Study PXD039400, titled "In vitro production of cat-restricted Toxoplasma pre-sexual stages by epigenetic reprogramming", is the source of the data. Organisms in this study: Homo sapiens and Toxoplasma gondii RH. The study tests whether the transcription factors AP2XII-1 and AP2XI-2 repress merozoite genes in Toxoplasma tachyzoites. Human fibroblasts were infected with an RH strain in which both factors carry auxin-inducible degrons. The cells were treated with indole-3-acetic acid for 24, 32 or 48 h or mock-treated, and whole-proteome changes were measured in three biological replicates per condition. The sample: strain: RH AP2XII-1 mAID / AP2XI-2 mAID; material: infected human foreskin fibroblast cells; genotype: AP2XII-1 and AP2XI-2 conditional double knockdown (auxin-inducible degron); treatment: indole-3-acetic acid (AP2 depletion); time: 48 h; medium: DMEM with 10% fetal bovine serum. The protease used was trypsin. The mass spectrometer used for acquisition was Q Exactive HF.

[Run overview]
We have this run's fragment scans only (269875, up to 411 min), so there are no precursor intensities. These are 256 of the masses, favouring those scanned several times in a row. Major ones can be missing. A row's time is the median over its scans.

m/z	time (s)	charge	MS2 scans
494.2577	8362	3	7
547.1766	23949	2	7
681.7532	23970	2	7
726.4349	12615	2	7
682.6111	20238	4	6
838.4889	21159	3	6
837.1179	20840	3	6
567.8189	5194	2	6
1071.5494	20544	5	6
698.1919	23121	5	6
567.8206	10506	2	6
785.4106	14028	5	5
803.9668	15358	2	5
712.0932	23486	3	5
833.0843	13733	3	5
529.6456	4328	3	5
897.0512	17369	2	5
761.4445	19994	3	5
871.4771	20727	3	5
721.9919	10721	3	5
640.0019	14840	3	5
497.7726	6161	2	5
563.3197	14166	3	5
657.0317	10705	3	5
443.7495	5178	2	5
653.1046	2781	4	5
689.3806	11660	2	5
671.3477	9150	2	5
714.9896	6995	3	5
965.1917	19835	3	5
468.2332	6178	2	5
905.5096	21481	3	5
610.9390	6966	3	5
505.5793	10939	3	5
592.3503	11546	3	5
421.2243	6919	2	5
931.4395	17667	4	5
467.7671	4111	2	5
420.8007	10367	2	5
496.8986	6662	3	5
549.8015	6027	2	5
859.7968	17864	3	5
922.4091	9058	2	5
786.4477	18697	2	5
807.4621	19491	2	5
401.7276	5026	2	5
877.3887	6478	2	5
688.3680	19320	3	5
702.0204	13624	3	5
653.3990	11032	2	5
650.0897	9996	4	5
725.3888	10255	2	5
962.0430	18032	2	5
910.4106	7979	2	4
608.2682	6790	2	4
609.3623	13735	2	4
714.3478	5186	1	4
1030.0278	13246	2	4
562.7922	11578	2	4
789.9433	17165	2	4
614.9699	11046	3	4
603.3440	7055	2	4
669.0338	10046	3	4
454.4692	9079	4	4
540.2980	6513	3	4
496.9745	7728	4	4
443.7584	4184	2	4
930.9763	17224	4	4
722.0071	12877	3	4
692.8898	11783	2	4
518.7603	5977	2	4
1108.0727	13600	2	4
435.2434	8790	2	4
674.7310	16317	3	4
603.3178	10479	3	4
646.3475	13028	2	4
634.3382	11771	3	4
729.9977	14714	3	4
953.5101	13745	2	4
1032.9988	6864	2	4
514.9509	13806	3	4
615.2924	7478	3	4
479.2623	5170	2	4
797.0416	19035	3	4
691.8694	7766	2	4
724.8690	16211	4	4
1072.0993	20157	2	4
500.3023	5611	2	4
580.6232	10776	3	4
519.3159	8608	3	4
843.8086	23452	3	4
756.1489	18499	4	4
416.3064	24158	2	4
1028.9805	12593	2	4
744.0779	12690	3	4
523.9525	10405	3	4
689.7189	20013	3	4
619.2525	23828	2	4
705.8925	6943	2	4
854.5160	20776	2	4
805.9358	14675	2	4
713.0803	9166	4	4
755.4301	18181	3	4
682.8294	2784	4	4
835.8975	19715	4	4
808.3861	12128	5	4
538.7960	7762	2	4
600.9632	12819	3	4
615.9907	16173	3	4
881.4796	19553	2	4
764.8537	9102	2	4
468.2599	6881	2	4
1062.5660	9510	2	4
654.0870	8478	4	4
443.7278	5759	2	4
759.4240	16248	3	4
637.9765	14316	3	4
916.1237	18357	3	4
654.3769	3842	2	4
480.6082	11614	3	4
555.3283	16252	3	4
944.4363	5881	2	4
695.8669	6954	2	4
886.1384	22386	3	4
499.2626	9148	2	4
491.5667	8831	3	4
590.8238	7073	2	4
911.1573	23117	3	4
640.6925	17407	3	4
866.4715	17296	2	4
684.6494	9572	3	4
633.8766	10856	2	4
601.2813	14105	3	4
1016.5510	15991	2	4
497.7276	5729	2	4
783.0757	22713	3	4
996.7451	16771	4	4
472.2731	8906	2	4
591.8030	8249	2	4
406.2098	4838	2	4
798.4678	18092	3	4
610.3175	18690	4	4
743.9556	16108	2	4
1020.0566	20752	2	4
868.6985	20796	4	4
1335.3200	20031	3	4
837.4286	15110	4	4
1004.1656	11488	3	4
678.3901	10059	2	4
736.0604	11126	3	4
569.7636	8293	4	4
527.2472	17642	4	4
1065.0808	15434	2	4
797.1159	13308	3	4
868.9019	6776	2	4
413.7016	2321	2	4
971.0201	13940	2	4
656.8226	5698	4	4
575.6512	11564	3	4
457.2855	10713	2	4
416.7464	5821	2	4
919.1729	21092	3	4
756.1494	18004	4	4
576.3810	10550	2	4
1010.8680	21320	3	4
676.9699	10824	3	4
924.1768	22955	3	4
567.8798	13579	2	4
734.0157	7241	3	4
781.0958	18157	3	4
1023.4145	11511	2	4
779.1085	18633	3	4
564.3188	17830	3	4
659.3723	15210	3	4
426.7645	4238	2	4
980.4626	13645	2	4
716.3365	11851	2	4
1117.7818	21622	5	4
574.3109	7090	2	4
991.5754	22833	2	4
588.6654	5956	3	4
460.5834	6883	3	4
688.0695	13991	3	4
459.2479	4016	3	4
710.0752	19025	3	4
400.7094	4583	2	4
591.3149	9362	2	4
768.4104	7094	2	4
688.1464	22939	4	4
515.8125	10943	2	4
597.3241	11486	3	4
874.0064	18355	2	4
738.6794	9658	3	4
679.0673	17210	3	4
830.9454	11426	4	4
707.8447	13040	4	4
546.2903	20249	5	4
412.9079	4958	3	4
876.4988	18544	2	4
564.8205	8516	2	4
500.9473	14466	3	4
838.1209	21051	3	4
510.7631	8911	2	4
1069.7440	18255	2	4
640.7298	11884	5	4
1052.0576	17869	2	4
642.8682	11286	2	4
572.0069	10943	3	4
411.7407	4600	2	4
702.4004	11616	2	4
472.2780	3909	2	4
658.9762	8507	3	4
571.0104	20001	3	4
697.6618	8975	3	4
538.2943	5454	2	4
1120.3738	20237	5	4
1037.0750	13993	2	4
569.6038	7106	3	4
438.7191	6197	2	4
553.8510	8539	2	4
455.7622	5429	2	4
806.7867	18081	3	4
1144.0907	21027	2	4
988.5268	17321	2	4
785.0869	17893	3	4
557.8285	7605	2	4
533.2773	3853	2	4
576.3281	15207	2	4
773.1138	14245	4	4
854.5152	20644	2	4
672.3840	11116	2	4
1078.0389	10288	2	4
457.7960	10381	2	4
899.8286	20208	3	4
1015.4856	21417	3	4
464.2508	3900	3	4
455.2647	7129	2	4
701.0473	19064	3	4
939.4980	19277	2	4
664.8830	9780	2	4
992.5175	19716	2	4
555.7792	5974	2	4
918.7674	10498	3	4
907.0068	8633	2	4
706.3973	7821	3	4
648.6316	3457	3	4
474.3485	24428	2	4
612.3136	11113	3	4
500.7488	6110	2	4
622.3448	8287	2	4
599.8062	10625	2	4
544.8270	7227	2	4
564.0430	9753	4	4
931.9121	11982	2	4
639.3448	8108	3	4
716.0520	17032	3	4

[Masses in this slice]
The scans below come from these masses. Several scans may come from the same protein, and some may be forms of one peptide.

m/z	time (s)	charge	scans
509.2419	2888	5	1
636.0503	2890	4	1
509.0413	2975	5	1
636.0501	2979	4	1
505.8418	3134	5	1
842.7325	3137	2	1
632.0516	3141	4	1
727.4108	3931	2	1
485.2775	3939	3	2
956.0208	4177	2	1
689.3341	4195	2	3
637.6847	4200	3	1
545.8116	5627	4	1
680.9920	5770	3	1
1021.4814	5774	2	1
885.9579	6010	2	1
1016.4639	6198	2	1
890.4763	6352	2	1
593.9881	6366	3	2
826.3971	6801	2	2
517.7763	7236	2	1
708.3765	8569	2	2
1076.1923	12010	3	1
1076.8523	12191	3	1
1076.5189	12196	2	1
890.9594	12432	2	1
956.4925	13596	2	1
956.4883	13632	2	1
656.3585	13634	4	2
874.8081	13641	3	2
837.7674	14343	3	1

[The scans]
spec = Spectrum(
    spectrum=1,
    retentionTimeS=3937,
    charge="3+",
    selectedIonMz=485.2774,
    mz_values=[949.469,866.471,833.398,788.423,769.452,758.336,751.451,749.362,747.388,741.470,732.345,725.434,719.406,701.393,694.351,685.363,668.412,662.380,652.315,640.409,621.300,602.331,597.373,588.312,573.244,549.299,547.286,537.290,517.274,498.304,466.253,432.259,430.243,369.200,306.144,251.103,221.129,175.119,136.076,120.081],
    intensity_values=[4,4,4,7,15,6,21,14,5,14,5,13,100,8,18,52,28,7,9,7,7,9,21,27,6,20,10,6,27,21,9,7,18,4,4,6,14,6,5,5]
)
Fragment annotation: y1 +R 175.119, y4 +PAS 430.243, y5 +S 517.274, y6 +A 588.312, y7 +P 685.363, b4 498.304, b5 +V 597.373, b6 +A 668.412, b7 +T 769.452, b7-H2O 751.451
First choice: LRLDVATPASPASR
Confidence: very strong, 99%
Protein: CTP synthase (TGRH88_003260, B9Q379, Toxoplasma gondii)

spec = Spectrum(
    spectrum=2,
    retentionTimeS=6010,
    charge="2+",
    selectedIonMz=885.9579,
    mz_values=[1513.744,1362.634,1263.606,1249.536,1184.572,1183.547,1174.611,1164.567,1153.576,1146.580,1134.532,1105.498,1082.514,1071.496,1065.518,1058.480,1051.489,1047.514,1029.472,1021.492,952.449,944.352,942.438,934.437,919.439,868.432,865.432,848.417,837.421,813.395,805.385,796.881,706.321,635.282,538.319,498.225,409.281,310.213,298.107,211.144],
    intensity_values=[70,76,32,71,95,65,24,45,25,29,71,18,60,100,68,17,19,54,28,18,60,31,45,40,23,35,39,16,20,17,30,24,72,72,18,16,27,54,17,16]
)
Fragment annotation: y2 +C[+47.9847]K 298.107, y4 +SI 498.225, y5 +H 635.282, y6 +A 706.321, y7 +V 805.385, y8 +N 919.439, y10 +SQ 1134.532, y11 +D 1249.536, y12 +L 1362.634, b3 +VPL 310.213, b4 +V 409.281, y9-H2O 1029.472
First choice: VPLVLDSQNVAHSIC[+47.9847]K
Confidence: strong, 85%
Protein: CTP synthase (TGRH88_003260, B9Q379, Toxoplasma gondii)

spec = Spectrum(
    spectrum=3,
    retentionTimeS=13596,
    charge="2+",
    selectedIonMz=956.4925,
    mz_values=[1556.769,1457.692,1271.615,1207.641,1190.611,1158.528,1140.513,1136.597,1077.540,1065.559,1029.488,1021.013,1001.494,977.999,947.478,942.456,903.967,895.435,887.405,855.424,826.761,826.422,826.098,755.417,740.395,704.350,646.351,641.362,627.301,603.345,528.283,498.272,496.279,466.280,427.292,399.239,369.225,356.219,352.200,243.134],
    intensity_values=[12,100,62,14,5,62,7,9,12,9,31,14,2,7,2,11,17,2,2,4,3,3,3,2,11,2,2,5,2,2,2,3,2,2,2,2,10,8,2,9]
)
Fragment annotation: y3 +PPR 369.225, y4 +E 498.272, y6 +LE 740.395, y7 +D 855.424, y8 +S 942.456, y9 +S 1029.488, y10 +E 1158.528, y11 +I 1271.615, y12 +W 1457.692, y13 +V 1556.769, b2 +LE 243.134, b3 +L 356.219, b5 +VW 641.362, y3-NH3 352.200, y10-H2O 1140.513, y14-H2O++ 826.422, precursor-H2O++ 947.478, internal LVW 399.239, internal ELVW 528.283
First choice: LELVWIESSDLEEPPR
Confidence: very strong, 99%
Protein: CTP synthase (TGRH88_003260, B9Q379, Toxoplasma gondii)

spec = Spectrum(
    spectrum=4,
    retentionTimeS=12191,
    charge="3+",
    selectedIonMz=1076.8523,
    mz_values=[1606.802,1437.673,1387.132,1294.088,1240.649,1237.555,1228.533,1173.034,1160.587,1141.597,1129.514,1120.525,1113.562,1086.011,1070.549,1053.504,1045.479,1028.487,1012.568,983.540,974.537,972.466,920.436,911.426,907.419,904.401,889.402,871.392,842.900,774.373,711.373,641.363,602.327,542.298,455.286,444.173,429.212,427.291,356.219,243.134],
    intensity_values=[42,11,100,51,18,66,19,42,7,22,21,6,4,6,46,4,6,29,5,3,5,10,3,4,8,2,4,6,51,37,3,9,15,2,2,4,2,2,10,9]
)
Fragment annotation: y6 602.327, y8 +GD 774.373, y9 +N[+0.9840] 889.402, y17++ 842.900, y18++ +E 907.419, y20++ +LE 1028.487, y21++ +D 1086.011, y22++ +S 1129.514, y23++ +S 1173.034, y24++ +E 1237.555, y25++ +I 1294.088, y26++ +W 1387.132, b2 +LE 243.134, b3 +L 356.219, b4 +V 455.286, b5 +W 641.363, y9-H2O 871.392, y24-H2O++ 1228.533, a4 427.291, internal WIE 429.212
First choice: LELVWIESSDLEEPPRESAASN[+0.9840]GDSATPAR isolated at M+1
Confidence: moderate, 80%
Protein: CTP synthase (TGRH88_003260, B9Q379, Toxoplasma gondii), if the peptide is right

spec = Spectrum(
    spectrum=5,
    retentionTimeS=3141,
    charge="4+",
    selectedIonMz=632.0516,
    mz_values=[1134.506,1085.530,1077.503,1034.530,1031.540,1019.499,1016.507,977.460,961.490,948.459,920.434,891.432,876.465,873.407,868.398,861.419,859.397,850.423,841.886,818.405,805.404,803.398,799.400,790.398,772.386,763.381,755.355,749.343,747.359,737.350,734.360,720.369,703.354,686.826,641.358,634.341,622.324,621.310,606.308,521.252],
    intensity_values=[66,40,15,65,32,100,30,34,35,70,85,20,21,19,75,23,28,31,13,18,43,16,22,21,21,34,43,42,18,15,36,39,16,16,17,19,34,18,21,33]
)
Fragment annotation: y5 521.252, y6 +L 634.341, y7 +E 763.381, y8 +Q 891.432, y9 +G 948.459, y10 +H 1085.530, y13++ +SAE 686.826, y14++ +H 755.355, y16++ +PE 868.398, b7 790.398, b9 +PE 1016.507, y16-H2O++ 859.397, b6-H2O 641.358, b7-H2O 772.386, b16-NH3++ 873.407
First choice: HHVVVSMPEHSAEHGQELGGTMR
Confidence: strong, 90%
Protein: CTP synthase (TGRH88_003260, B9Q379, Toxoplasma gondii)

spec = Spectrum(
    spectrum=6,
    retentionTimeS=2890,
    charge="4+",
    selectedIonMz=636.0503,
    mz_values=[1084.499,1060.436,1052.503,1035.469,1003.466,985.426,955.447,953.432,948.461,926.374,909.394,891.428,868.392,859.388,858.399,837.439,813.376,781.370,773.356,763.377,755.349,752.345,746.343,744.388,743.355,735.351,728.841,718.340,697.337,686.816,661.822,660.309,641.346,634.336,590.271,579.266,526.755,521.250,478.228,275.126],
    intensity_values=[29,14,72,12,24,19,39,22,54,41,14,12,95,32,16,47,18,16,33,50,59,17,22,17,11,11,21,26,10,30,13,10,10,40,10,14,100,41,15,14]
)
Relative to scan 5, the neutral mass is about 15.99 Da heavier. Shared peaks include scan 5's y5, y6, y7, y8, y9, y13++, y14++ and y16++.
Fragment annotation: y5 521.250, y6 +L 634.336, y7 +E 763.377, y8 +Q 891.428, y9 +G 948.461, y13++ 686.816, y14++ +H 755.349, y16++ +PE 868.392, y16+++ 579.266, y18++ +SM[+15.9949] 985.426, y20++ +VV 1084.499, b2 +HH 275.126, b13++ 728.841, y7-NH3 746.343, y16-H2O++ 859.388, y18-CH4SO++ 953.432, y20-CH4SO++ 1052.503, b6-H2O 641.346
First choice: HHVVVSM[+15.9949]PEHSAEHGQELGGTMR
Confidence: very strong, 99%
Protein: CTP synthase (TGRH88_003260, B9Q379, Toxoplasma gondii)

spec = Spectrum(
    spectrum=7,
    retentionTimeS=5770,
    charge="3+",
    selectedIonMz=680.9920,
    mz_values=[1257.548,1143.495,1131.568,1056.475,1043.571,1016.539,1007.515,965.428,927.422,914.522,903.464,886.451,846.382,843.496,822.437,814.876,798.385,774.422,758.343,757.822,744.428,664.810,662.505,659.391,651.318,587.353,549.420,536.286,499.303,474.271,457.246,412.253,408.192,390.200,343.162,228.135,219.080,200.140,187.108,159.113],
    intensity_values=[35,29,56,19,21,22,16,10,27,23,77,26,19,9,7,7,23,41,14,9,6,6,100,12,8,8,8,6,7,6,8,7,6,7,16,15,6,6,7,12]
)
Fragment annotation: y3 +TC[+57.0215]K 408.192, y4 +K 536.286, y5 +D 651.318, y6 +F 798.385, y7 +E 927.422, y8 +E 1056.475, y9 +S 1143.495, y10 +N 1257.548, y13++ +ADA 757.822, b2 +SV 187.108, a2 159.113, internal LNLA 412.253
First choice: SVLNLADANSEEFDKTC[+57.0215]K
Confidence: very strong, 99%
Protein: CTP synthase (TGRH88_003260, B9Q379, Toxoplasma gondii)

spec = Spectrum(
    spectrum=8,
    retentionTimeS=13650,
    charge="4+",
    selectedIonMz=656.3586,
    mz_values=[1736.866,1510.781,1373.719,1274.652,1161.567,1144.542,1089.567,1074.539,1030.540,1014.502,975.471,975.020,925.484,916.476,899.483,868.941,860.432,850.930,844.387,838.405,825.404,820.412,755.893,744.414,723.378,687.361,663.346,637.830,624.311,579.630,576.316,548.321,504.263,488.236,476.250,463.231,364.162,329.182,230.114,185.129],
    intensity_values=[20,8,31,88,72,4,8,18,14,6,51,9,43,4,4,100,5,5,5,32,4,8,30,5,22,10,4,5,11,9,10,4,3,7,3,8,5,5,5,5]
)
Fragment annotation: y5 624.311, y6 +V 723.378, y7 +D 838.405, y8 +H 975.471, y8++ 488.236, y9 +V 1074.539, y10 +S 1161.567, y11 +I 1274.652, y11++ 637.830, y12 +V 1373.719, y12++ 687.361, y13 +H 1510.781, y13++ 755.893, y13+++ 504.263, y14++ +E 820.412, y15 +P 1736.866, y15++ 868.941, y15+++ 579.630, y16++ +L 925.484, y17++ +V 975.020, y19++ +TQ 1089.567, b2 +IA 185.129, y10-NH3 1144.542, y15-NH3++ 860.432, y16-H2O++ 916.476, y18-NH3++ 1030.540, internal TQ 230.114, internal TQV 329.182, internal PEH 364.162, internal PEHV 463.231, internal FTQV 476.250, internal PEHVI 576.316, internal PEHVIS 663.346
First choice: IALFTQVLPEHVISVHDVANTYR
Confidence: very strong, 99%
Protein: CTP synthase (TGRH88_003260, B9Q379, Toxoplasma gondii)

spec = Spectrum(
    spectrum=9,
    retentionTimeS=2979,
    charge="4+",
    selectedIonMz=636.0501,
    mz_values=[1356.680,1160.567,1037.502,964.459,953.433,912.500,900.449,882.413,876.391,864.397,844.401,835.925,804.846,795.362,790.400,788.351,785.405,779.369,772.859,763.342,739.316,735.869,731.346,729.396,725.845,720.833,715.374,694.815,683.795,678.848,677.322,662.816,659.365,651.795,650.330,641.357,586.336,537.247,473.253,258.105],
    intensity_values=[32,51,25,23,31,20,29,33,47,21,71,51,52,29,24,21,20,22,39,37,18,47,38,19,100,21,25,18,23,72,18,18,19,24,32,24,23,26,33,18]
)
Relative to scan 5, this peptide measures about 15.99 Da heavier. Shared peaks include that scan's b7. Shifted by that mass, divided by the ion's charge: scan 5's y5 to 537.247, y6 to 650.330, y7 to 779.369, y9 to 964.459, y13++ to 694.815.
Fragment annotation: y5 537.247, y6 +L 650.330, y7 +E 779.369, y9 +GQ 964.459, y13++ 694.815, y14++ +H 763.342, y16++ +PE 876.391, b4 473.253, b6 +VS 659.365, b7 +M 790.400, b13++ 720.833, y7-CH4SO 715.374, y9-CH4SO 900.449, y13-CH4SO++ 662.816, y14-CH4SO++ 731.346, b6-H2O 641.357
First choice: HHVVVSMPEHSAEHGQELGGTM[+15.9949]R
Confidence: strong, 90%
Protein: CTP synthase (TGRH88_003260, B9Q379, Toxoplasma gondii)

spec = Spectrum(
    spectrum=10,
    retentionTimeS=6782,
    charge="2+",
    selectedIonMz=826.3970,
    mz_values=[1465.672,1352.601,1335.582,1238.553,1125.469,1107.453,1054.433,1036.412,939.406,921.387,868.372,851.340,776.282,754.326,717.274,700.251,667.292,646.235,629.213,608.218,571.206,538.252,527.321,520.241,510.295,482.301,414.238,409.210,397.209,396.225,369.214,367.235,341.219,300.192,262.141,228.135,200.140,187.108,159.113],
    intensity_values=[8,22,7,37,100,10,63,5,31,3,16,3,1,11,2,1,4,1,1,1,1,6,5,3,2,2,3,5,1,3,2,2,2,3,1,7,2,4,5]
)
Relative to scan 7, the neutral mass is about 389.17 Da lighter. Shared peaks include scan 7's b2. Shifted by that mass: that scan's y5 to 262.141 (y2 here), y6 to 409.210 (y3 here), y7 to 538.252 (y4 here), y8 to 667.292 (y5 here), y9 to 754.326 (y6 here).
Fragment annotation: y2 +DK 262.141, y3 +F 409.210, y4 +E 538.252, y5 +E 667.292, y6 +S 754.326, y7 +N 868.372, y8 +A 939.406, y9 +D 1054.433, y10 +A 1125.469, y11 +L 1238.553, y12 +N 1352.601, y13 +L 1465.672, b2 +SV 187.108, b3 +L 300.192, b4 +N 414.238, b5 +L 527.321, y4-H2O 520.241, y7-NH3 851.340, y8-H2O 921.387, y9-H2O 1036.412, y10-H2O 1107.453, y12-NH3 1335.582, b4-H2O 396.225, b4-NH3 397.209, b5-NH3 510.295, a2 159.113, internal LN-CO 200.140, internal LN 228.135, internal LNL 341.219
First choice: SVLNLADANSEEFDK
Confidence: very strong, 99%
Protein: CTP synthase (TGRH88_003260, B9Q379, Toxoplasma gondii)

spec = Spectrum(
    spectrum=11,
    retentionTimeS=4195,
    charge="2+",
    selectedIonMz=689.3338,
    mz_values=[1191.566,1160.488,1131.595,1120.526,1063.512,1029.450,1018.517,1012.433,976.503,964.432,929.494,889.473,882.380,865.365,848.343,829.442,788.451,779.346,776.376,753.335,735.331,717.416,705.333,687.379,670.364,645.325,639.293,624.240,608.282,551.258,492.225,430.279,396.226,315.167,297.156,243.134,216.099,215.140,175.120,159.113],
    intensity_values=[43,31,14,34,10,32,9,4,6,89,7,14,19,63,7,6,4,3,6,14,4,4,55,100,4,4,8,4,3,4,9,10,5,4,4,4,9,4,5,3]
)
Fragment annotation: y1 +R 175.120, y5 551.258, y6 +G 608.282, y7 +P 705.333, y8 +C[+57.0215] 865.365, y9 +V 964.432, y10 +V 1063.512, y11 +G 1120.526, y12 +A 1191.566, b4 315.167, y8-NH3 848.343, b4-H2O 297.156, b5-H2O 396.226, a2 159.113
First choice: SVAGVVC[+57.0215]PGGFGDR
Confidence: very strong, 99%
Protein: CTP synthase (TGRH88_003260, B9Q379, Toxoplasma gondii)
Probable second peptide in the scan: SQMFENFC[+57.0215]GQK (2+), giving b2 216.099, y4 492.225, y5 639.293, y6 753.335, y7 882.380, y8 1029.450, y9 1160.488

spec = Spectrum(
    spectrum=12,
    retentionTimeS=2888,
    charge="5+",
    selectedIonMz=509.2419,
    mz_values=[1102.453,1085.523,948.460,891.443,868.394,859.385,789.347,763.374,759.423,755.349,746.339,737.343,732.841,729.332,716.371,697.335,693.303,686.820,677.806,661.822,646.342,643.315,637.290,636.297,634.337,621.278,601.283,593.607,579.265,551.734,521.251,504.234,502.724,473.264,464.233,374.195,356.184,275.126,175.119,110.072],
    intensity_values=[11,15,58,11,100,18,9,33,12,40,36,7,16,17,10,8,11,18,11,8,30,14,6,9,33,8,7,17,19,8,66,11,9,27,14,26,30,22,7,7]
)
Fragment annotation: y1 +R 175.119, y4 +GTM 464.233, y5 +G 521.251, y6 +L 634.337, y7 +E 763.374, y8 +Q 891.443, y9 +G 948.460, y10 +H 1085.523, y13++ +SAE 686.820, y14++ +H 755.349, y16++ +PE 868.394, y16+++ 579.265, b2 +HH 275.126, b3 +V 374.195, b4 +V 473.264, b16+++ 593.607, y13-H2O++ 677.806, y16-H2O++ 859.385, b3-H2O 356.184, imm H 110.072
First choice: HHVVVSM[+15.9949]PEHSAEHGQELGGTMR isolated at M+1
Confidence: very strong, 99%
Protein: CTP synthase (TGRH88_003260, B9Q379, Toxoplasma gondii)

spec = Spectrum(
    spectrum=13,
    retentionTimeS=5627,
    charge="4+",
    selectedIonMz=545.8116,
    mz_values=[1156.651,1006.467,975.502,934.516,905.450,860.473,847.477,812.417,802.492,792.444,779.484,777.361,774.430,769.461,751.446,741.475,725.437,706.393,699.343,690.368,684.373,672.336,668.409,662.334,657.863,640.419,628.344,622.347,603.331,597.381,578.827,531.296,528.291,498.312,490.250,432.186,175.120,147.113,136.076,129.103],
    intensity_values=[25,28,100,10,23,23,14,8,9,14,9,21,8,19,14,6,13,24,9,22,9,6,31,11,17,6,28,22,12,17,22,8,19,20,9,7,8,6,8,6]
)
Against scan 1, the neutral mass is about 726.41 Da heavier. Recurring here: that scan's b4, b5, b6 and b7. Moved by the same mass: scan 1's y4 to 1156.651 (y11 here).
Fragment annotation: y1 +K 147.113, y11 1156.651, y11++ 578.827, y12++ +S 622.347, y13++ +A 657.863, y14++ +P 706.393, y16++ +AT 792.444, b4 498.312, b5 +V 597.381, b6 +A 668.409, b7 +T 769.461, y1-H2O 129.103, b7-H2O 751.446, a6 640.419, imm Y 136.076
First choice: LRLDVATPASPASRPGAPLYK
Confidence: strong, 90%
Protein: CTP synthase (TGRH88_003260, B9Q379, Toxoplasma gondii)

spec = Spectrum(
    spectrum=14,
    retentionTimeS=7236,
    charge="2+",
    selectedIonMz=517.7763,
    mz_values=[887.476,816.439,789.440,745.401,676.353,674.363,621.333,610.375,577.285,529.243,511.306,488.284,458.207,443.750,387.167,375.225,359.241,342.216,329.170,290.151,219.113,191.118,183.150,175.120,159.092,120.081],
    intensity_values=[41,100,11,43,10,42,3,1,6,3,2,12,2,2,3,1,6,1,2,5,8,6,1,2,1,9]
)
Fragment annotation: y1 +R 175.120, y3 +AL 359.241, y4 +E 488.284, y5 +W 674.363, y6 +A 745.401, y7 +A 816.439, y8 +A 887.476, b2 +FA 219.113, b3 +A 290.151, y3-NH3 342.216, y5-NH3++ 329.170, a2 191.118, internal AWE 387.167, internal AAWE 458.207, imm F 120.081, imm W 159.092
First choice: FAAAWEALR
Confidence: very strong, 99%
Protein: CTP synthase (TGRH88_003260, B9Q379, Toxoplasma gondii)
Probable second peptide in the scan: FPLVSDLDK (2+), giving y3 375.225, y5 577.285, y6 676.353, y7 789.440

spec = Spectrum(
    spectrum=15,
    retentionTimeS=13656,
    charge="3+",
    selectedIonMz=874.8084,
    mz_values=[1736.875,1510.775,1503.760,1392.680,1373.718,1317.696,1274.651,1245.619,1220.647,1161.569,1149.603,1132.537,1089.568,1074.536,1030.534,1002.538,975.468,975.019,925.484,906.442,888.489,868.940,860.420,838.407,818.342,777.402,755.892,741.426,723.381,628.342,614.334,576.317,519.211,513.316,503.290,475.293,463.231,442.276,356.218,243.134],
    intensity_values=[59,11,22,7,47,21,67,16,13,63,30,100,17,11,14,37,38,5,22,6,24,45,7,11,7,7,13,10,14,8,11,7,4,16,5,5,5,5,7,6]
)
The same neutral mass as scan 8, at another charge and at about the same time. Shared peaks include scan 8's y12, y13, y13++, y15, y15++, y16++, y17++ and y19++.
Fragment annotation: y6 723.381, y7 +D 838.407, y8 +H 975.468, y9 +V 1074.536, y10 +S 1161.569, y11 +I 1274.651, y12 +V 1373.718, y13 +H 1510.775, y13++ 755.892, y15 +PE 1736.875, y15++ 868.940, y16++ +L 925.484, y17++ +V 975.019, y19++ +TQ 1089.568, y15-NH3++ 860.420, y18-NH3++ 1030.534, internal PEHV 463.231, internal PEHVI 576.317
First choice: IALFTQVLPEHVISVHDVANTYR
Confidence: very strong, 99%
Protein: CTP synthase (TGRH88_003260, B9Q379, Toxoplasma gondii)

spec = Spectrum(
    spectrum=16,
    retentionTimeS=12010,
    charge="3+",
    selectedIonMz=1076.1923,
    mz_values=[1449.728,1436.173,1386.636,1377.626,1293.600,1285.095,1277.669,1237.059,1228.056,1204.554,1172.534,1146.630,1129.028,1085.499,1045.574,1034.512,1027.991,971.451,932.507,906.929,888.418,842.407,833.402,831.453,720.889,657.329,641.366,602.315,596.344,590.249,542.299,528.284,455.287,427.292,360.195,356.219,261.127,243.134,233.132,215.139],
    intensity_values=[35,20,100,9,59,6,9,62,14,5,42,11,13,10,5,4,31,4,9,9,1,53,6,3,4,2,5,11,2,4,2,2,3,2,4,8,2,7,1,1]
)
Relative to scan 3, the neutral mass is about 1314.58 Da heavier. Shared peaks include that scan's b2, b3 and b5.
Fragment annotation: y9 888.418, y13 1204.554, y17++ 842.407, y18++ +E 906.929, y19++ +E 971.451, y20++ +L 1027.991, y21++ +D 1085.499, y22++ +S 1129.028, y23++ +S 1172.534, y24++ +E 1237.059, y25++ +I 1293.600, y26++ +W 1386.636, y27++ +V 1436.173, b2 +LE 243.134, b3 +L 356.219, b4 +V 455.287, b5 +W 641.366, y17-H2O++ 833.402, y24-H2O++ 1228.056, y25-NH3++ 1285.095, y26-H2O++ 1377.626, a2 215.139, a4 427.292, internal ELVW 528.284
First choice: LELVWIESSDLEEPPRESAASNGDSATPAR
Confidence: very strong, 99%
Protein: CTP synthase (TGRH88_003260, B9Q379, Toxoplasma gondii)
Probable second peptide in the scan: M[+15.9949]LVDDIGDMTITNDGATILK (2+), giving b2 261.127, b3 360.195, b5 590.249, y8 831.453, y9 932.507, y11 1146.630, y14 1449.728

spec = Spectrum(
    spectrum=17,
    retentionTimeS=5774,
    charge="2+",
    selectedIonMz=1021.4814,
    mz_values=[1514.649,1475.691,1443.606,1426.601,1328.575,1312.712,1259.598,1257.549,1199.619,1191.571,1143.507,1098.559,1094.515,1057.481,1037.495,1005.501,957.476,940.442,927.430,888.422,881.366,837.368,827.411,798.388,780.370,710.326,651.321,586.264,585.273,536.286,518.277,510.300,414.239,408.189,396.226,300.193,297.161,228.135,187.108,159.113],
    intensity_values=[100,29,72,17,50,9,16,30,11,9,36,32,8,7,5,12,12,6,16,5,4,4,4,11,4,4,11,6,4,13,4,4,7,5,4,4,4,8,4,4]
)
Fragment annotation: y3 +TC[+57.0215]K 408.189, y4 +K 536.286, y5 +D 651.321, y6 +F 798.388, y7 +E 927.430, y9 +SE 1143.507, y10 +N 1257.549, y11 +A 1328.575, y12 +D 1443.606, y13 +A 1514.649, b2 +SV 187.108, b3 +L 300.193, b4 +N 414.239, y4-H2O 518.277, y6-H2O 780.370, y12-NH3 1426.601, b4-H2O 396.226, b5-NH3 510.300, a2 159.113, internal LN 228.135
First choice: SVLNLADANSEEFDKTC[+57.0215]K isolated at M+1
Confidence: very strong, 99%
Protein: CTP synthase (TGRH88_003260, B9Q379, Toxoplasma gondii)

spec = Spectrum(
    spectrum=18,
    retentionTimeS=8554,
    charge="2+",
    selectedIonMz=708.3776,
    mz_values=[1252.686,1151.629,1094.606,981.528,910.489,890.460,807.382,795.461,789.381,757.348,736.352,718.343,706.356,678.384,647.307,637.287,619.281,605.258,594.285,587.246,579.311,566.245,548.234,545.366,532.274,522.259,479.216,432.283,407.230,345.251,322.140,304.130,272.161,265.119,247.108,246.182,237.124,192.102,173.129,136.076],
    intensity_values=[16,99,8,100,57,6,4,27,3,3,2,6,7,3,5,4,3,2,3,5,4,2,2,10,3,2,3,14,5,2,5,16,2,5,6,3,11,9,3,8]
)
Fragment annotation: y2 +VK 246.182, y3 +V 345.251, y4 +S 432.283, y5 +L 545.366, y7 +SY 795.461, y8 +D 910.489, y9 +A 981.528, y10 +L 1094.606, y11 +G 1151.629, y12 +T 1252.686, b2 +YT 265.119, b3 +G 322.140, b2-H2O 247.108, b3-H2O 304.130, a2 237.124, internal TGL 272.161, internal DSYL 479.216, imm Y 136.076
First choice: YTGLADSYLSVVK
Confidence: very strong, 99%
Protein: CTP synthase (TGRH88_003260, B9Q379, Toxoplasma gondii)

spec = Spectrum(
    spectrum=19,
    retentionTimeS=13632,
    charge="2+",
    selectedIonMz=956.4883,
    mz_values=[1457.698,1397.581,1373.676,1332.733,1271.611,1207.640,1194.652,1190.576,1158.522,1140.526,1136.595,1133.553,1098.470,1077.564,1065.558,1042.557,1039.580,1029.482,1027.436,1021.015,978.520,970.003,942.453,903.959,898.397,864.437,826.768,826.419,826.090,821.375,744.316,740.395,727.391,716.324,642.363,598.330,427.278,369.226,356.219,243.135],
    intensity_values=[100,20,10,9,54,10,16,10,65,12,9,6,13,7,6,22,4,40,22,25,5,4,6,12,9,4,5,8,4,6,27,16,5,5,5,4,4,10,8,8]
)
Same precursor as scan 3. The peaks in common include scan 3's b3, y3, y6, y8, y9, y10, y11 and y12.
Fragment annotation: y3 +PPR 369.226, y6 +LEE 740.395, y8 +SD 942.453, y9 +S 1029.482, y10 +E 1158.522, y11 +I 1271.611, y12 +W 1457.698, b2 +LE 243.135, b3 +L 356.219, y10-H2O 1140.526, y14-H2O++ 826.419
First choice: LELVWIESSDLEEPPR
Confidence: very strong, 99%
Protein: CTP synthase (TGRH88_003260, B9Q379, Toxoplasma gondii)

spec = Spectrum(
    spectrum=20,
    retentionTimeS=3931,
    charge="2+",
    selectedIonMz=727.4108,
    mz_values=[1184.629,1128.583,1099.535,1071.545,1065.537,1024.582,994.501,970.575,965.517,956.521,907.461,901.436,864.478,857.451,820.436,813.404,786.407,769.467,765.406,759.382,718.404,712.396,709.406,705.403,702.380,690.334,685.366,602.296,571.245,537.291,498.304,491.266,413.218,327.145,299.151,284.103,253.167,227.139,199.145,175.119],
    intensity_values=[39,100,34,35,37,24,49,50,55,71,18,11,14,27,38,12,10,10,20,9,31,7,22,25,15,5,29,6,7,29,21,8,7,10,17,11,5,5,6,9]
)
The same neutral mass as scan 1, at another charge and at about the same time. Shared peaks include that scan's b4, y1 and y7.
Fragment annotation: y1 +R 175.119, y7 685.366, y8 +T 786.407, y9 +A 857.451, y10 +V 956.521, y11 +D 1071.545, y12 +L 1184.629, b4 498.304, b10 1024.582, y4-NH3 413.218, b2-NH3 253.167, precursor-H2O++ 718.404
First choice: LRLDVATPASPASR
Confidence: very strong, 99%
Protein: CTP synthase (TGRH88_003260, B9Q379, Toxoplasma gondii)

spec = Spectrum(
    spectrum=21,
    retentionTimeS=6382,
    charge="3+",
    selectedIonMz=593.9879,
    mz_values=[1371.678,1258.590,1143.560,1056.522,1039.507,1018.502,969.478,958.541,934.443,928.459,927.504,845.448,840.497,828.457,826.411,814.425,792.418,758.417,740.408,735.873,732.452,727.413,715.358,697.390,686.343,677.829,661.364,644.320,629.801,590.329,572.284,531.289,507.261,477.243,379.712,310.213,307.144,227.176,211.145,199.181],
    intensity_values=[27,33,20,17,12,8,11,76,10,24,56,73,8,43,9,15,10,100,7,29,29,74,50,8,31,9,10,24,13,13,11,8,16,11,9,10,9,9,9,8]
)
Relative to scan 2, the neutral mass is about 9.04 Da heavier. The peaks in common include scan 2's b3. Shifted by that mass: scan 2's y2 to 307.144, y4 to 507.261, y5 to 644.320, y6 to 715.358, y7 to 814.425.
Fragment annotation: y2 +C[+57.0215]K 307.144, y4 +SI 507.261, y5 +H 644.320, y6 +A 715.358, y7 +V 814.425, y8 +N 928.459, y9 +Q 1056.522, y10 +S 1143.560, y10++ 572.284, y11 +D 1258.590, y11++ 629.801, y12 +L 1371.678, y12++ 686.343, y13++ +V 735.873, y14++ +L 792.418, b3 +VPL 310.213, y9-NH3 1039.507, y12-NH3++ 677.829
First choice: VPLVLDSQNVAHSIC[+57.0215]K
Confidence: very strong, 99%
Protein: CTP synthase (TGRH88_003260, B9Q379, Toxoplasma gondii)

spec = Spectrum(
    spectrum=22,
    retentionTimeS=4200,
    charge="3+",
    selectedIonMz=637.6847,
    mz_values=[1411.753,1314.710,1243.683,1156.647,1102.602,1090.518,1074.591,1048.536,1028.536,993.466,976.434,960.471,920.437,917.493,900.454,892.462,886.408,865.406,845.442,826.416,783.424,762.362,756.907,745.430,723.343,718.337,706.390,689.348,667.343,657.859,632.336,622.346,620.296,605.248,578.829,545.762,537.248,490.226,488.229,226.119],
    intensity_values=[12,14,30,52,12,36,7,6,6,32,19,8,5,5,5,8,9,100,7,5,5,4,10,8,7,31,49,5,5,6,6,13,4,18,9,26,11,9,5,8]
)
Against scan 13, this peptide measures about 269.19 Da lighter. The peaks in common include scan 13's y11, y11++, y12++, y13++ and y14++.
Fragment annotation: y7 745.430, y11 1156.647, y11++ 578.829, y12 +S 1243.683, y12++ 622.346, y13 +A 1314.710, y13++ 657.859, y14 +P 1411.753, y14++ 706.390, y15++ +T 756.907, b13++ 632.336, y16-H2O++ 783.424, internal PGA 226.119
First choice: LDVATPASPASRPGAPLYK
Confidence: strong, 90%
Protein: CTP synthase (TGRH88_003260, B9Q379, Toxoplasma gondii)
Probable second peptide in the scan: GGAPQFLDEADR (2+), giving y4 490.226, y6 718.337, y7 865.406, y8 993.466, y9 1090.518

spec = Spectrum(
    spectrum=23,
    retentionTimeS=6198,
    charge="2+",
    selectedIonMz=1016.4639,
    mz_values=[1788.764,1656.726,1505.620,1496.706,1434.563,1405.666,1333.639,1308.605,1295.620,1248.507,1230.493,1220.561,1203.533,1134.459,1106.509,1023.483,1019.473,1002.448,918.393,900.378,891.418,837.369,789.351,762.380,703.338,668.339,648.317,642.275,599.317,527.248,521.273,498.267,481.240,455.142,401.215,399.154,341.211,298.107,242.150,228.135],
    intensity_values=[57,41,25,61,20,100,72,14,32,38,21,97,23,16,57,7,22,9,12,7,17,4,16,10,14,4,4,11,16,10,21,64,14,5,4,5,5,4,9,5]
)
Against scan 7, this peptide measures about 9.04 Da lighter. Shifted by that mass: that scan's y3 to 399.154, y4 to 527.248, y5 to 642.275, y6 to 789.351, y7 to 918.393.
Fragment annotation: y2 +C[+47.9847]K 298.107, y3 +T 399.154, y4 +K 527.248, y5 +D 642.275, y6 +F 789.351, y7 +E 918.393, y9 +SE 1134.459, y10 +N 1248.507, y12 +DA 1434.563, y13 +A 1505.620, y7-H2O 900.378, y10-H2O 1230.493
First choice: SVLNLADANSEEFDKTC[+47.9847]K
Confidence: strong, 90%
Protein: CTP synthase (TGRH88_003260, B9Q379, Toxoplasma gondii)

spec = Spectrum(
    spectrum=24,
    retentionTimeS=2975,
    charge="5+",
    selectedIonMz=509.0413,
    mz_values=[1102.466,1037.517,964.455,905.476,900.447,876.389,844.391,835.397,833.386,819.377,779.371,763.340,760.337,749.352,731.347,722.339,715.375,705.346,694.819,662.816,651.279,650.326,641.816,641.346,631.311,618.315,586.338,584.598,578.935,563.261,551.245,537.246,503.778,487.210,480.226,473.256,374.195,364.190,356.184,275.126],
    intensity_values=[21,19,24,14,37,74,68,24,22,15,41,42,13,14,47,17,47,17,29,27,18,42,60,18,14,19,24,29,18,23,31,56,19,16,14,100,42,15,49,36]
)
Same neutral mass as scan 9, at another charge and at about the same time. Shared peaks include that scan's b4, y5, y6, y7, y9, y13++, y14++ and y16++.
Fragment annotation: y4 480.226, y5 +G 537.246, y6 +L 650.326, y7 +E 779.371, y9 +GQ 964.455, y13++ 694.819, y14++ +H 763.340, y16++ +PE 876.389, y16+++ 584.598, b2 +HH 275.126, b3 +V 374.195, b4 +V 473.256, y7-CH4SO 715.375, y10-CH4SO 1037.517, y13-CH4SO++ 662.816, y14-CH4SO++ 731.347, y16-CH4SO++ 844.391, b3-H2O 356.184, b6-H2O 641.346
First choice: HHVVVSMPEHSAEHGQELGGTM[+15.9949]R
Confidence: very strong, 99%
Protein: CTP synthase (TGRH88_003260, B9Q379, Toxoplasma gondii)

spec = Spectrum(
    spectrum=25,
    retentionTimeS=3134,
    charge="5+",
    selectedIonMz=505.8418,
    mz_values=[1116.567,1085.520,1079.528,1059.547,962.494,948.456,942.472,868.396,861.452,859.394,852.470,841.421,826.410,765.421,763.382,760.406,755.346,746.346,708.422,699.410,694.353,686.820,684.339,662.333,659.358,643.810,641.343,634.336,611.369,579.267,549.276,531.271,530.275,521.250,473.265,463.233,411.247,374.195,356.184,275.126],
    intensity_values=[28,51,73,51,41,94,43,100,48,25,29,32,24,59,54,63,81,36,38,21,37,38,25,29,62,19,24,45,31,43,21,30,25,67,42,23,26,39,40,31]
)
The same neutral mass as scan 5, in a different charge state and at about the same time. Recurring here: that scan's y5, y6, y7, y9, y10, y13++, y14++ and y16++.
Fragment annotation: y5 521.250, y6 +L 634.336, y7 +E 763.382, y9 +GQ 948.456, y10 +H 1085.520, y13++ +SAE 686.820, y14++ +H 755.346, y16++ +PE 868.396, y16+++ 579.267, b2 +HH 275.126, b3 +V 374.195, b4 +V 473.265, b6 +VS 659.358, y7-NH3 746.346, y16-H2O++ 859.394, b3-H2O 356.184
First choice: HHVVVSMPEHSAEHGQELGGTMR
Confidence: very strong, 99%
Protein: CTP synthase (TGRH88_003260, B9Q379, Toxoplasma gondii)

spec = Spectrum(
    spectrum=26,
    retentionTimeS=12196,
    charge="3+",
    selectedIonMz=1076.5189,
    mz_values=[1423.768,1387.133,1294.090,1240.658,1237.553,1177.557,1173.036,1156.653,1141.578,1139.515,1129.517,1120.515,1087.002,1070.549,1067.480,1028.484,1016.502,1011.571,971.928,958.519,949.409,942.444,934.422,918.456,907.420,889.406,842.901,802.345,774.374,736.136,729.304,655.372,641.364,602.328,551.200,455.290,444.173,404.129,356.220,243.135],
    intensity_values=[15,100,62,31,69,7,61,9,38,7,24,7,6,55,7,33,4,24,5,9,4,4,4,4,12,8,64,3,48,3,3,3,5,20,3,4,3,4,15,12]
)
Compared with scan 16, the neutral mass is about 0.98 Da heavier. Recurring here: scan 16's b2, b3, b4 and b5. Moved by the same mass, divided by the ion's charge: that scan's y9 to 889.406, y17++ to 842.901, y18++ to 907.420, y20++ to 1028.484, y22++ to 1129.517.
Fragment annotation: y6 602.328, y8 +GD 774.374, y9 +N[+0.9840] 889.406, y17++ 842.901, y18++ +E 907.420, y20++ +LE 1028.484, y22++ +SD 1129.517, y23++ +S 1173.036, y24++ +E 1237.553, y25++ +I 1294.090, y26++ +W 1387.133, b2 +LE 243.135, b3 +L 356.220, b4 +V 455.290, b5 +W 641.364, y22-H2O++ 1120.515
First choice: LELVWIESSDLEEPPRESAASN[+0.9840]GDSATPAR
Confidence: strong, 90%
Protein: CTP synthase (TGRH88_003260, B9Q379, Toxoplasma gondii)

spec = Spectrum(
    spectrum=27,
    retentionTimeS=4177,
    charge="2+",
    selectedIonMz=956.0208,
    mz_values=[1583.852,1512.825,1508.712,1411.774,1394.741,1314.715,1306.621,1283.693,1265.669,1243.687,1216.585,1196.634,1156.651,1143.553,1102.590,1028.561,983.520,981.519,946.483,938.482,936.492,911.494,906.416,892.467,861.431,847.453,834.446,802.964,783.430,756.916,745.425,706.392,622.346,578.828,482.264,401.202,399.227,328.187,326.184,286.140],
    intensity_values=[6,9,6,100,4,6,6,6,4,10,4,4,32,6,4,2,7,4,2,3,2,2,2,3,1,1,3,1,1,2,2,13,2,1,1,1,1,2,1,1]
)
The same neutral mass as scan 22, at another charge and at about the same time. Shared peaks include scan 22's y11, y11++, y12, y12++, y13, y14, y14++ and y15++.
Fragment annotation: y7 745.425, y11 1156.651, y11++ 578.828, y12 +S 1243.687, y12++ 622.346, y13 +A 1314.715, y14 +P 1411.774, y14++ 706.392, y15 +T 1512.825, y15++ 756.916, y16 +A 1583.852, b3 +LDV 328.187, b4 +A 399.227, y14-NH3 1394.741, y16-H2O++ 783.430, b5-H2O 482.264, b9-H2O 834.446, internal DVA 286.140
First choice: LDVATPASPASRPGAPLYK
Confidence: strong, 90%
Protein: CTP synthase (TGRH88_003260, B9Q379, Toxoplasma gondii)

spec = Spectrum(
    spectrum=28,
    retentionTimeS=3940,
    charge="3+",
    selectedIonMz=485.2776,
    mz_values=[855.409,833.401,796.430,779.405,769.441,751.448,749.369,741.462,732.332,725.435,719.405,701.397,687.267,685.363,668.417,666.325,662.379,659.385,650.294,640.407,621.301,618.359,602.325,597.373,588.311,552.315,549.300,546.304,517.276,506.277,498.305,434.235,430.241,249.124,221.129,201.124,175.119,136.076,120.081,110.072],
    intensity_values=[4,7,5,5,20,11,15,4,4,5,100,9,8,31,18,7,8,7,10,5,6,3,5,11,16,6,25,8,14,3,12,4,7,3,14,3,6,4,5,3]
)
The same precursor as scan 1 and at about the same time. The peaks in common include that scan's b4, b5, b6, y1, y4, y5, y6 and y7.
Fragment annotation: y1 +R 175.119, y4 +PAS 430.241, y5 +S 517.276, y6 +A 588.311, y7 +P 685.363, b4 498.305, b5 +V 597.373, b6 +A 668.417, b7-H2O 751.448, b11-H2O++ 552.315
First choice: LRLDVATPASPASR
Confidence: very strong, 99%
Protein: CTP synthase (TGRH88_003260, B9Q379, Toxoplasma gondii)

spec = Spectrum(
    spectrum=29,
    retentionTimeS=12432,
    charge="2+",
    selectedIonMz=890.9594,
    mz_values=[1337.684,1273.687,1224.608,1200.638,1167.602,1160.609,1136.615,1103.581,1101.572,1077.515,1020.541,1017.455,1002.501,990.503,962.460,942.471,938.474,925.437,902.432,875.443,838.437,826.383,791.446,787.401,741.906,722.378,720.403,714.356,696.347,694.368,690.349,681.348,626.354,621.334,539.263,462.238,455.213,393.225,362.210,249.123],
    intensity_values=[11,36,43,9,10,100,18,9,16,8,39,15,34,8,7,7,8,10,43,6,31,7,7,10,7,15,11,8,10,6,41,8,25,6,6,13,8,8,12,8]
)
Fragment annotation: y3 +FAR 393.225, y5 +ID 621.334, y6 +V 720.403, y7 +A 791.446, y9 +QT 1020.541, y10 +M[+15.9949] 1167.602, y11 +G 1224.608, y12 +L 1337.684, b12 1273.687, y10-CH4SO 1103.581, y11-CH4SO 1160.609
First choice: LGIC[+57.0215]LGM[+15.9949]QTAVIDFAR
Confidence: very strong, 99%
Protein: CTP synthase (TGRH88_003260, B9Q379, Toxoplasma gondii)

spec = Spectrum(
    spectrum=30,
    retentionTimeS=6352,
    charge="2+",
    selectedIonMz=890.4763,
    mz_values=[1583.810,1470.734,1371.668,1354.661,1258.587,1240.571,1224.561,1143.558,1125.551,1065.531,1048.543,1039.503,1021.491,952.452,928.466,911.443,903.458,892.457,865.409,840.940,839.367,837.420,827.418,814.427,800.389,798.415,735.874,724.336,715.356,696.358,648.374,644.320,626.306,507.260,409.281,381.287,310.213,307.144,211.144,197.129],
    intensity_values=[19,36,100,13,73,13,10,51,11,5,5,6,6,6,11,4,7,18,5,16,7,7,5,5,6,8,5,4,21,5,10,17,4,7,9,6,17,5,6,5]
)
The same neutral mass as scan 21, at another charge and at about the same time. The peaks in common include that scan's y5, y6, y7, y8, y10, y11, y12 and y13++.
Fragment annotation: y2 +C[+57.0215]K 307.144, y4 +SI 507.260, y5 +H 644.320, y6 +A 715.356, y7 +V 814.427, y8 +N 928.466, y10 +SQ 1143.558, y11 +D 1258.587, y12 +L 1371.668, y13 +V 1470.734, y13++ 735.874, y14 +L 1583.810, y15++ +P 840.940, b2 +VP 197.129, b3 +L 310.213, b4 +V 409.281, y5-H2O 626.306, y8-NH3 911.443, y9-NH3 1039.503, y10-H2O 1125.551, y11-H2O 1240.571, a4 381.287, internal PL 211.144
First choice: VPLVLDSQNVAHSIC[+57.0215]K
Confidence: very strong, 99%
Protein: CTP synthase (TGRH88_003260, B9Q379, Toxoplasma gondii)

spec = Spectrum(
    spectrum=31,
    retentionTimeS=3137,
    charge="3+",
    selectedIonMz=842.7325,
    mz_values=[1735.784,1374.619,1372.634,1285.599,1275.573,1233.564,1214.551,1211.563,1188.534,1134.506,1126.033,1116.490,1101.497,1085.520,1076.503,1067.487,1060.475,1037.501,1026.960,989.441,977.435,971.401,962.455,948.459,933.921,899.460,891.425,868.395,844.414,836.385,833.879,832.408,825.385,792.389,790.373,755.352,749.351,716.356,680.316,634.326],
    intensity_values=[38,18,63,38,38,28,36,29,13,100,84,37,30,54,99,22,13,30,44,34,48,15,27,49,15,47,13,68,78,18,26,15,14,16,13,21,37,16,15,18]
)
Fragment annotation: y6 634.326, y8 +QE 891.425, y9 +G 948.459, y10 +H 1085.520, y11 +E 1214.551, y12 +A 1285.599, y13 +S 1372.634, y14++ +H 755.352, y16 +PE 1735.784, y16++ 868.395, y17++ +M 933.921, y18++ +S 977.435, y19++ +V 1026.960, y20++ +V 1076.503, y21++ +V 1126.033, b21-H2O++ 1101.497, precursor-H2O+++ 836.385
First choice: HHVVVSMPEHSAEHGQELGGTMR isolated at M+1
Confidence: very strong, 99%
Protein: CTP synthase (TGRH88_003260, B9Q379, Toxoplasma gondii)

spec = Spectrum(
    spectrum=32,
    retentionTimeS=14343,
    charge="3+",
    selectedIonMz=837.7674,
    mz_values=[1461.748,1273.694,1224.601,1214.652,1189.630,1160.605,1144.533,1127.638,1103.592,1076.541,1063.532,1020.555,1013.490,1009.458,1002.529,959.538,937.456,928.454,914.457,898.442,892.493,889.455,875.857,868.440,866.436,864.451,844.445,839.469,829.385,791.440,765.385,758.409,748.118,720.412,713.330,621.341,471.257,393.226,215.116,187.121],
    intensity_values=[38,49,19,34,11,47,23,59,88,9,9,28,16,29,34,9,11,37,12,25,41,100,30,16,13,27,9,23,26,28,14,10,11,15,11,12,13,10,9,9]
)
Compared with scan 29, this peptide measures about 730.38 Da heavier. The peaks in common include that scan's y3, y5, y6, y7, y9 and y11.
Fragment annotation: y3 +FAR 393.226, y5 +ID 621.341, y6 +V 720.412, y7 +A 791.440, y8 +T 892.493, y9 +Q 1020.555, y11 +GM[+15.9949] 1224.601, b4 471.257, b7 +PYL 844.445, b18++ 1002.529, y10-CH4SO 1103.592, y11-CH4SO 1160.605, y12-CH4SO 1273.694, b17-NH3++ 937.456
First choice: ENKVPYLGIC[+57.0215]LGM[+15.9949]QTAVIDFAR
Confidence: strong, 90%
Protein: CTP synthase (TGRH88_003260, B9Q379, Toxoplasma gondii)

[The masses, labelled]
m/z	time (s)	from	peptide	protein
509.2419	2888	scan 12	HHVVVSM[+15.9949]PEHSAEHGQELGGTMR isolated at M+1	CTP synthase (B9Q379)
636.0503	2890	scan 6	HHVVVSM[+15.9949]PEHSAEHGQELGGTMR	CTP synthase (B9Q379)
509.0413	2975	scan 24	HHVVVSMPEHSAEHGQELGGTM[+15.9949]R	CTP synthase (B9Q379)
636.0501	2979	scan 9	HHVVVSMPEHSAEHGQELGGTM[+15.9949]R	CTP synthase (B9Q379)
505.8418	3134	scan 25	HHVVVSMPEHSAEHGQELGGTMR	CTP synthase (B9Q379)
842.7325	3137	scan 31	HHVVVSMPEHSAEHGQELGGTMR isolated at M+1	CTP synthase (B9Q379)
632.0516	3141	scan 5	HHVVVSMPEHSAEHGQELGGTMR	CTP synthase (B9Q379)
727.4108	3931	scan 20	LRLDVATPASPASR	CTP synthase (B9Q379)
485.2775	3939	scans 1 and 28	LRLDVATPASPASR	CTP synthase (B9Q379)
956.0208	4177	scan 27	LDVATPASPASRPGAPLYK	CTP synthase (B9Q379)
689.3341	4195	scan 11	SVAGVVC[+57.0215]PGGFGDR	CTP synthase (B9Q379)
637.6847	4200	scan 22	LDVATPASPASRPGAPLYK	CTP synthase (B9Q379)
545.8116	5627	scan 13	LRLDVATPASPASRPGAPLYK	CTP synthase (B9Q379)
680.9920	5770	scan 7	SVLNLADANSEEFDKTC[+57.0215]K	CTP synthase (B9Q379)
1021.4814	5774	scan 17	SVLNLADANSEEFDKTC[+57.0215]K isolated at M+1	CTP synthase (B9Q379)
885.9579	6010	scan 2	VPLVLDSQNVAHSIC[+47.9847]K	CTP synthase (B9Q379)
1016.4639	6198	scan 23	SVLNLADANSEEFDKTC[+47.9847]K	CTP synthase (B9Q379)
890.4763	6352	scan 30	VPLVLDSQNVAHSIC[+57.0215]K	CTP synthase (B9Q379)
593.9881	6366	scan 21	VPLVLDSQNVAHSIC[+57.0215]K	CTP synthase (B9Q379)
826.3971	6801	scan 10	SVLNLADANSEEFDK	CTP synthase (B9Q379)
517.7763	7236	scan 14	FAAAWEALR	CTP synthase (B9Q379)
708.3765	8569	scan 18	YTGLADSYLSVVK	CTP synthase (B9Q379)
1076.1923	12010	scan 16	LELVWIESSDLEEPPRESAASNGDSATPAR	CTP synthase (B9Q379)
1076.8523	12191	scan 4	LELVWIESSDLEEPPRESAASN[+0.9840]GDSATPAR isolated at M+1 (uncertain)	CTP synthase (B9Q379), if the peptide is right
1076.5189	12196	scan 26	LELVWIESSDLEEPPRESAASN[+0.9840]GDSATPAR	CTP synthase (B9Q379)
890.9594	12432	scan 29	LGIC[+57.0215]LGM[+15.9949]QTAVIDFAR	CTP synthase (B9Q379)
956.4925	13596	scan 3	LELVWIESSDLEEPPR	CTP synthase (B9Q379)
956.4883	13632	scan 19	LELVWIESSDLEEPPR	CTP synthase (B9Q379)
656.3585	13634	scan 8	IALFTQVLPEHVISVHDVANTYR	CTP synthase (B9Q379)
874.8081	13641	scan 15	IALFTQVLPEHVISVHDVANTYR	CTP synthase (B9Q379)
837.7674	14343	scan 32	ENKVPYLGIC[+57.0215]LGM[+15.9949]QTAVIDFAR	CTP synthase (B9Q379)

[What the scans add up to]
- Scans 1, 2, 3, 5, 6, 7, 8, 9, 10, 11, 12, 13, 14, 15, 16, 17, 18, 19, 20, 21, 22, 23, 24, 25, 26, 27, 28, 29, 30, 31 and 32: 15 peptides of CTP synthase (TGRH88_003260, B9Q379, Toxoplasma gondii). These scans cover residues 284-322, 324-344, 374-386, 399-451 and 465-527 of its 652 residues. Scan 4 may belong here too.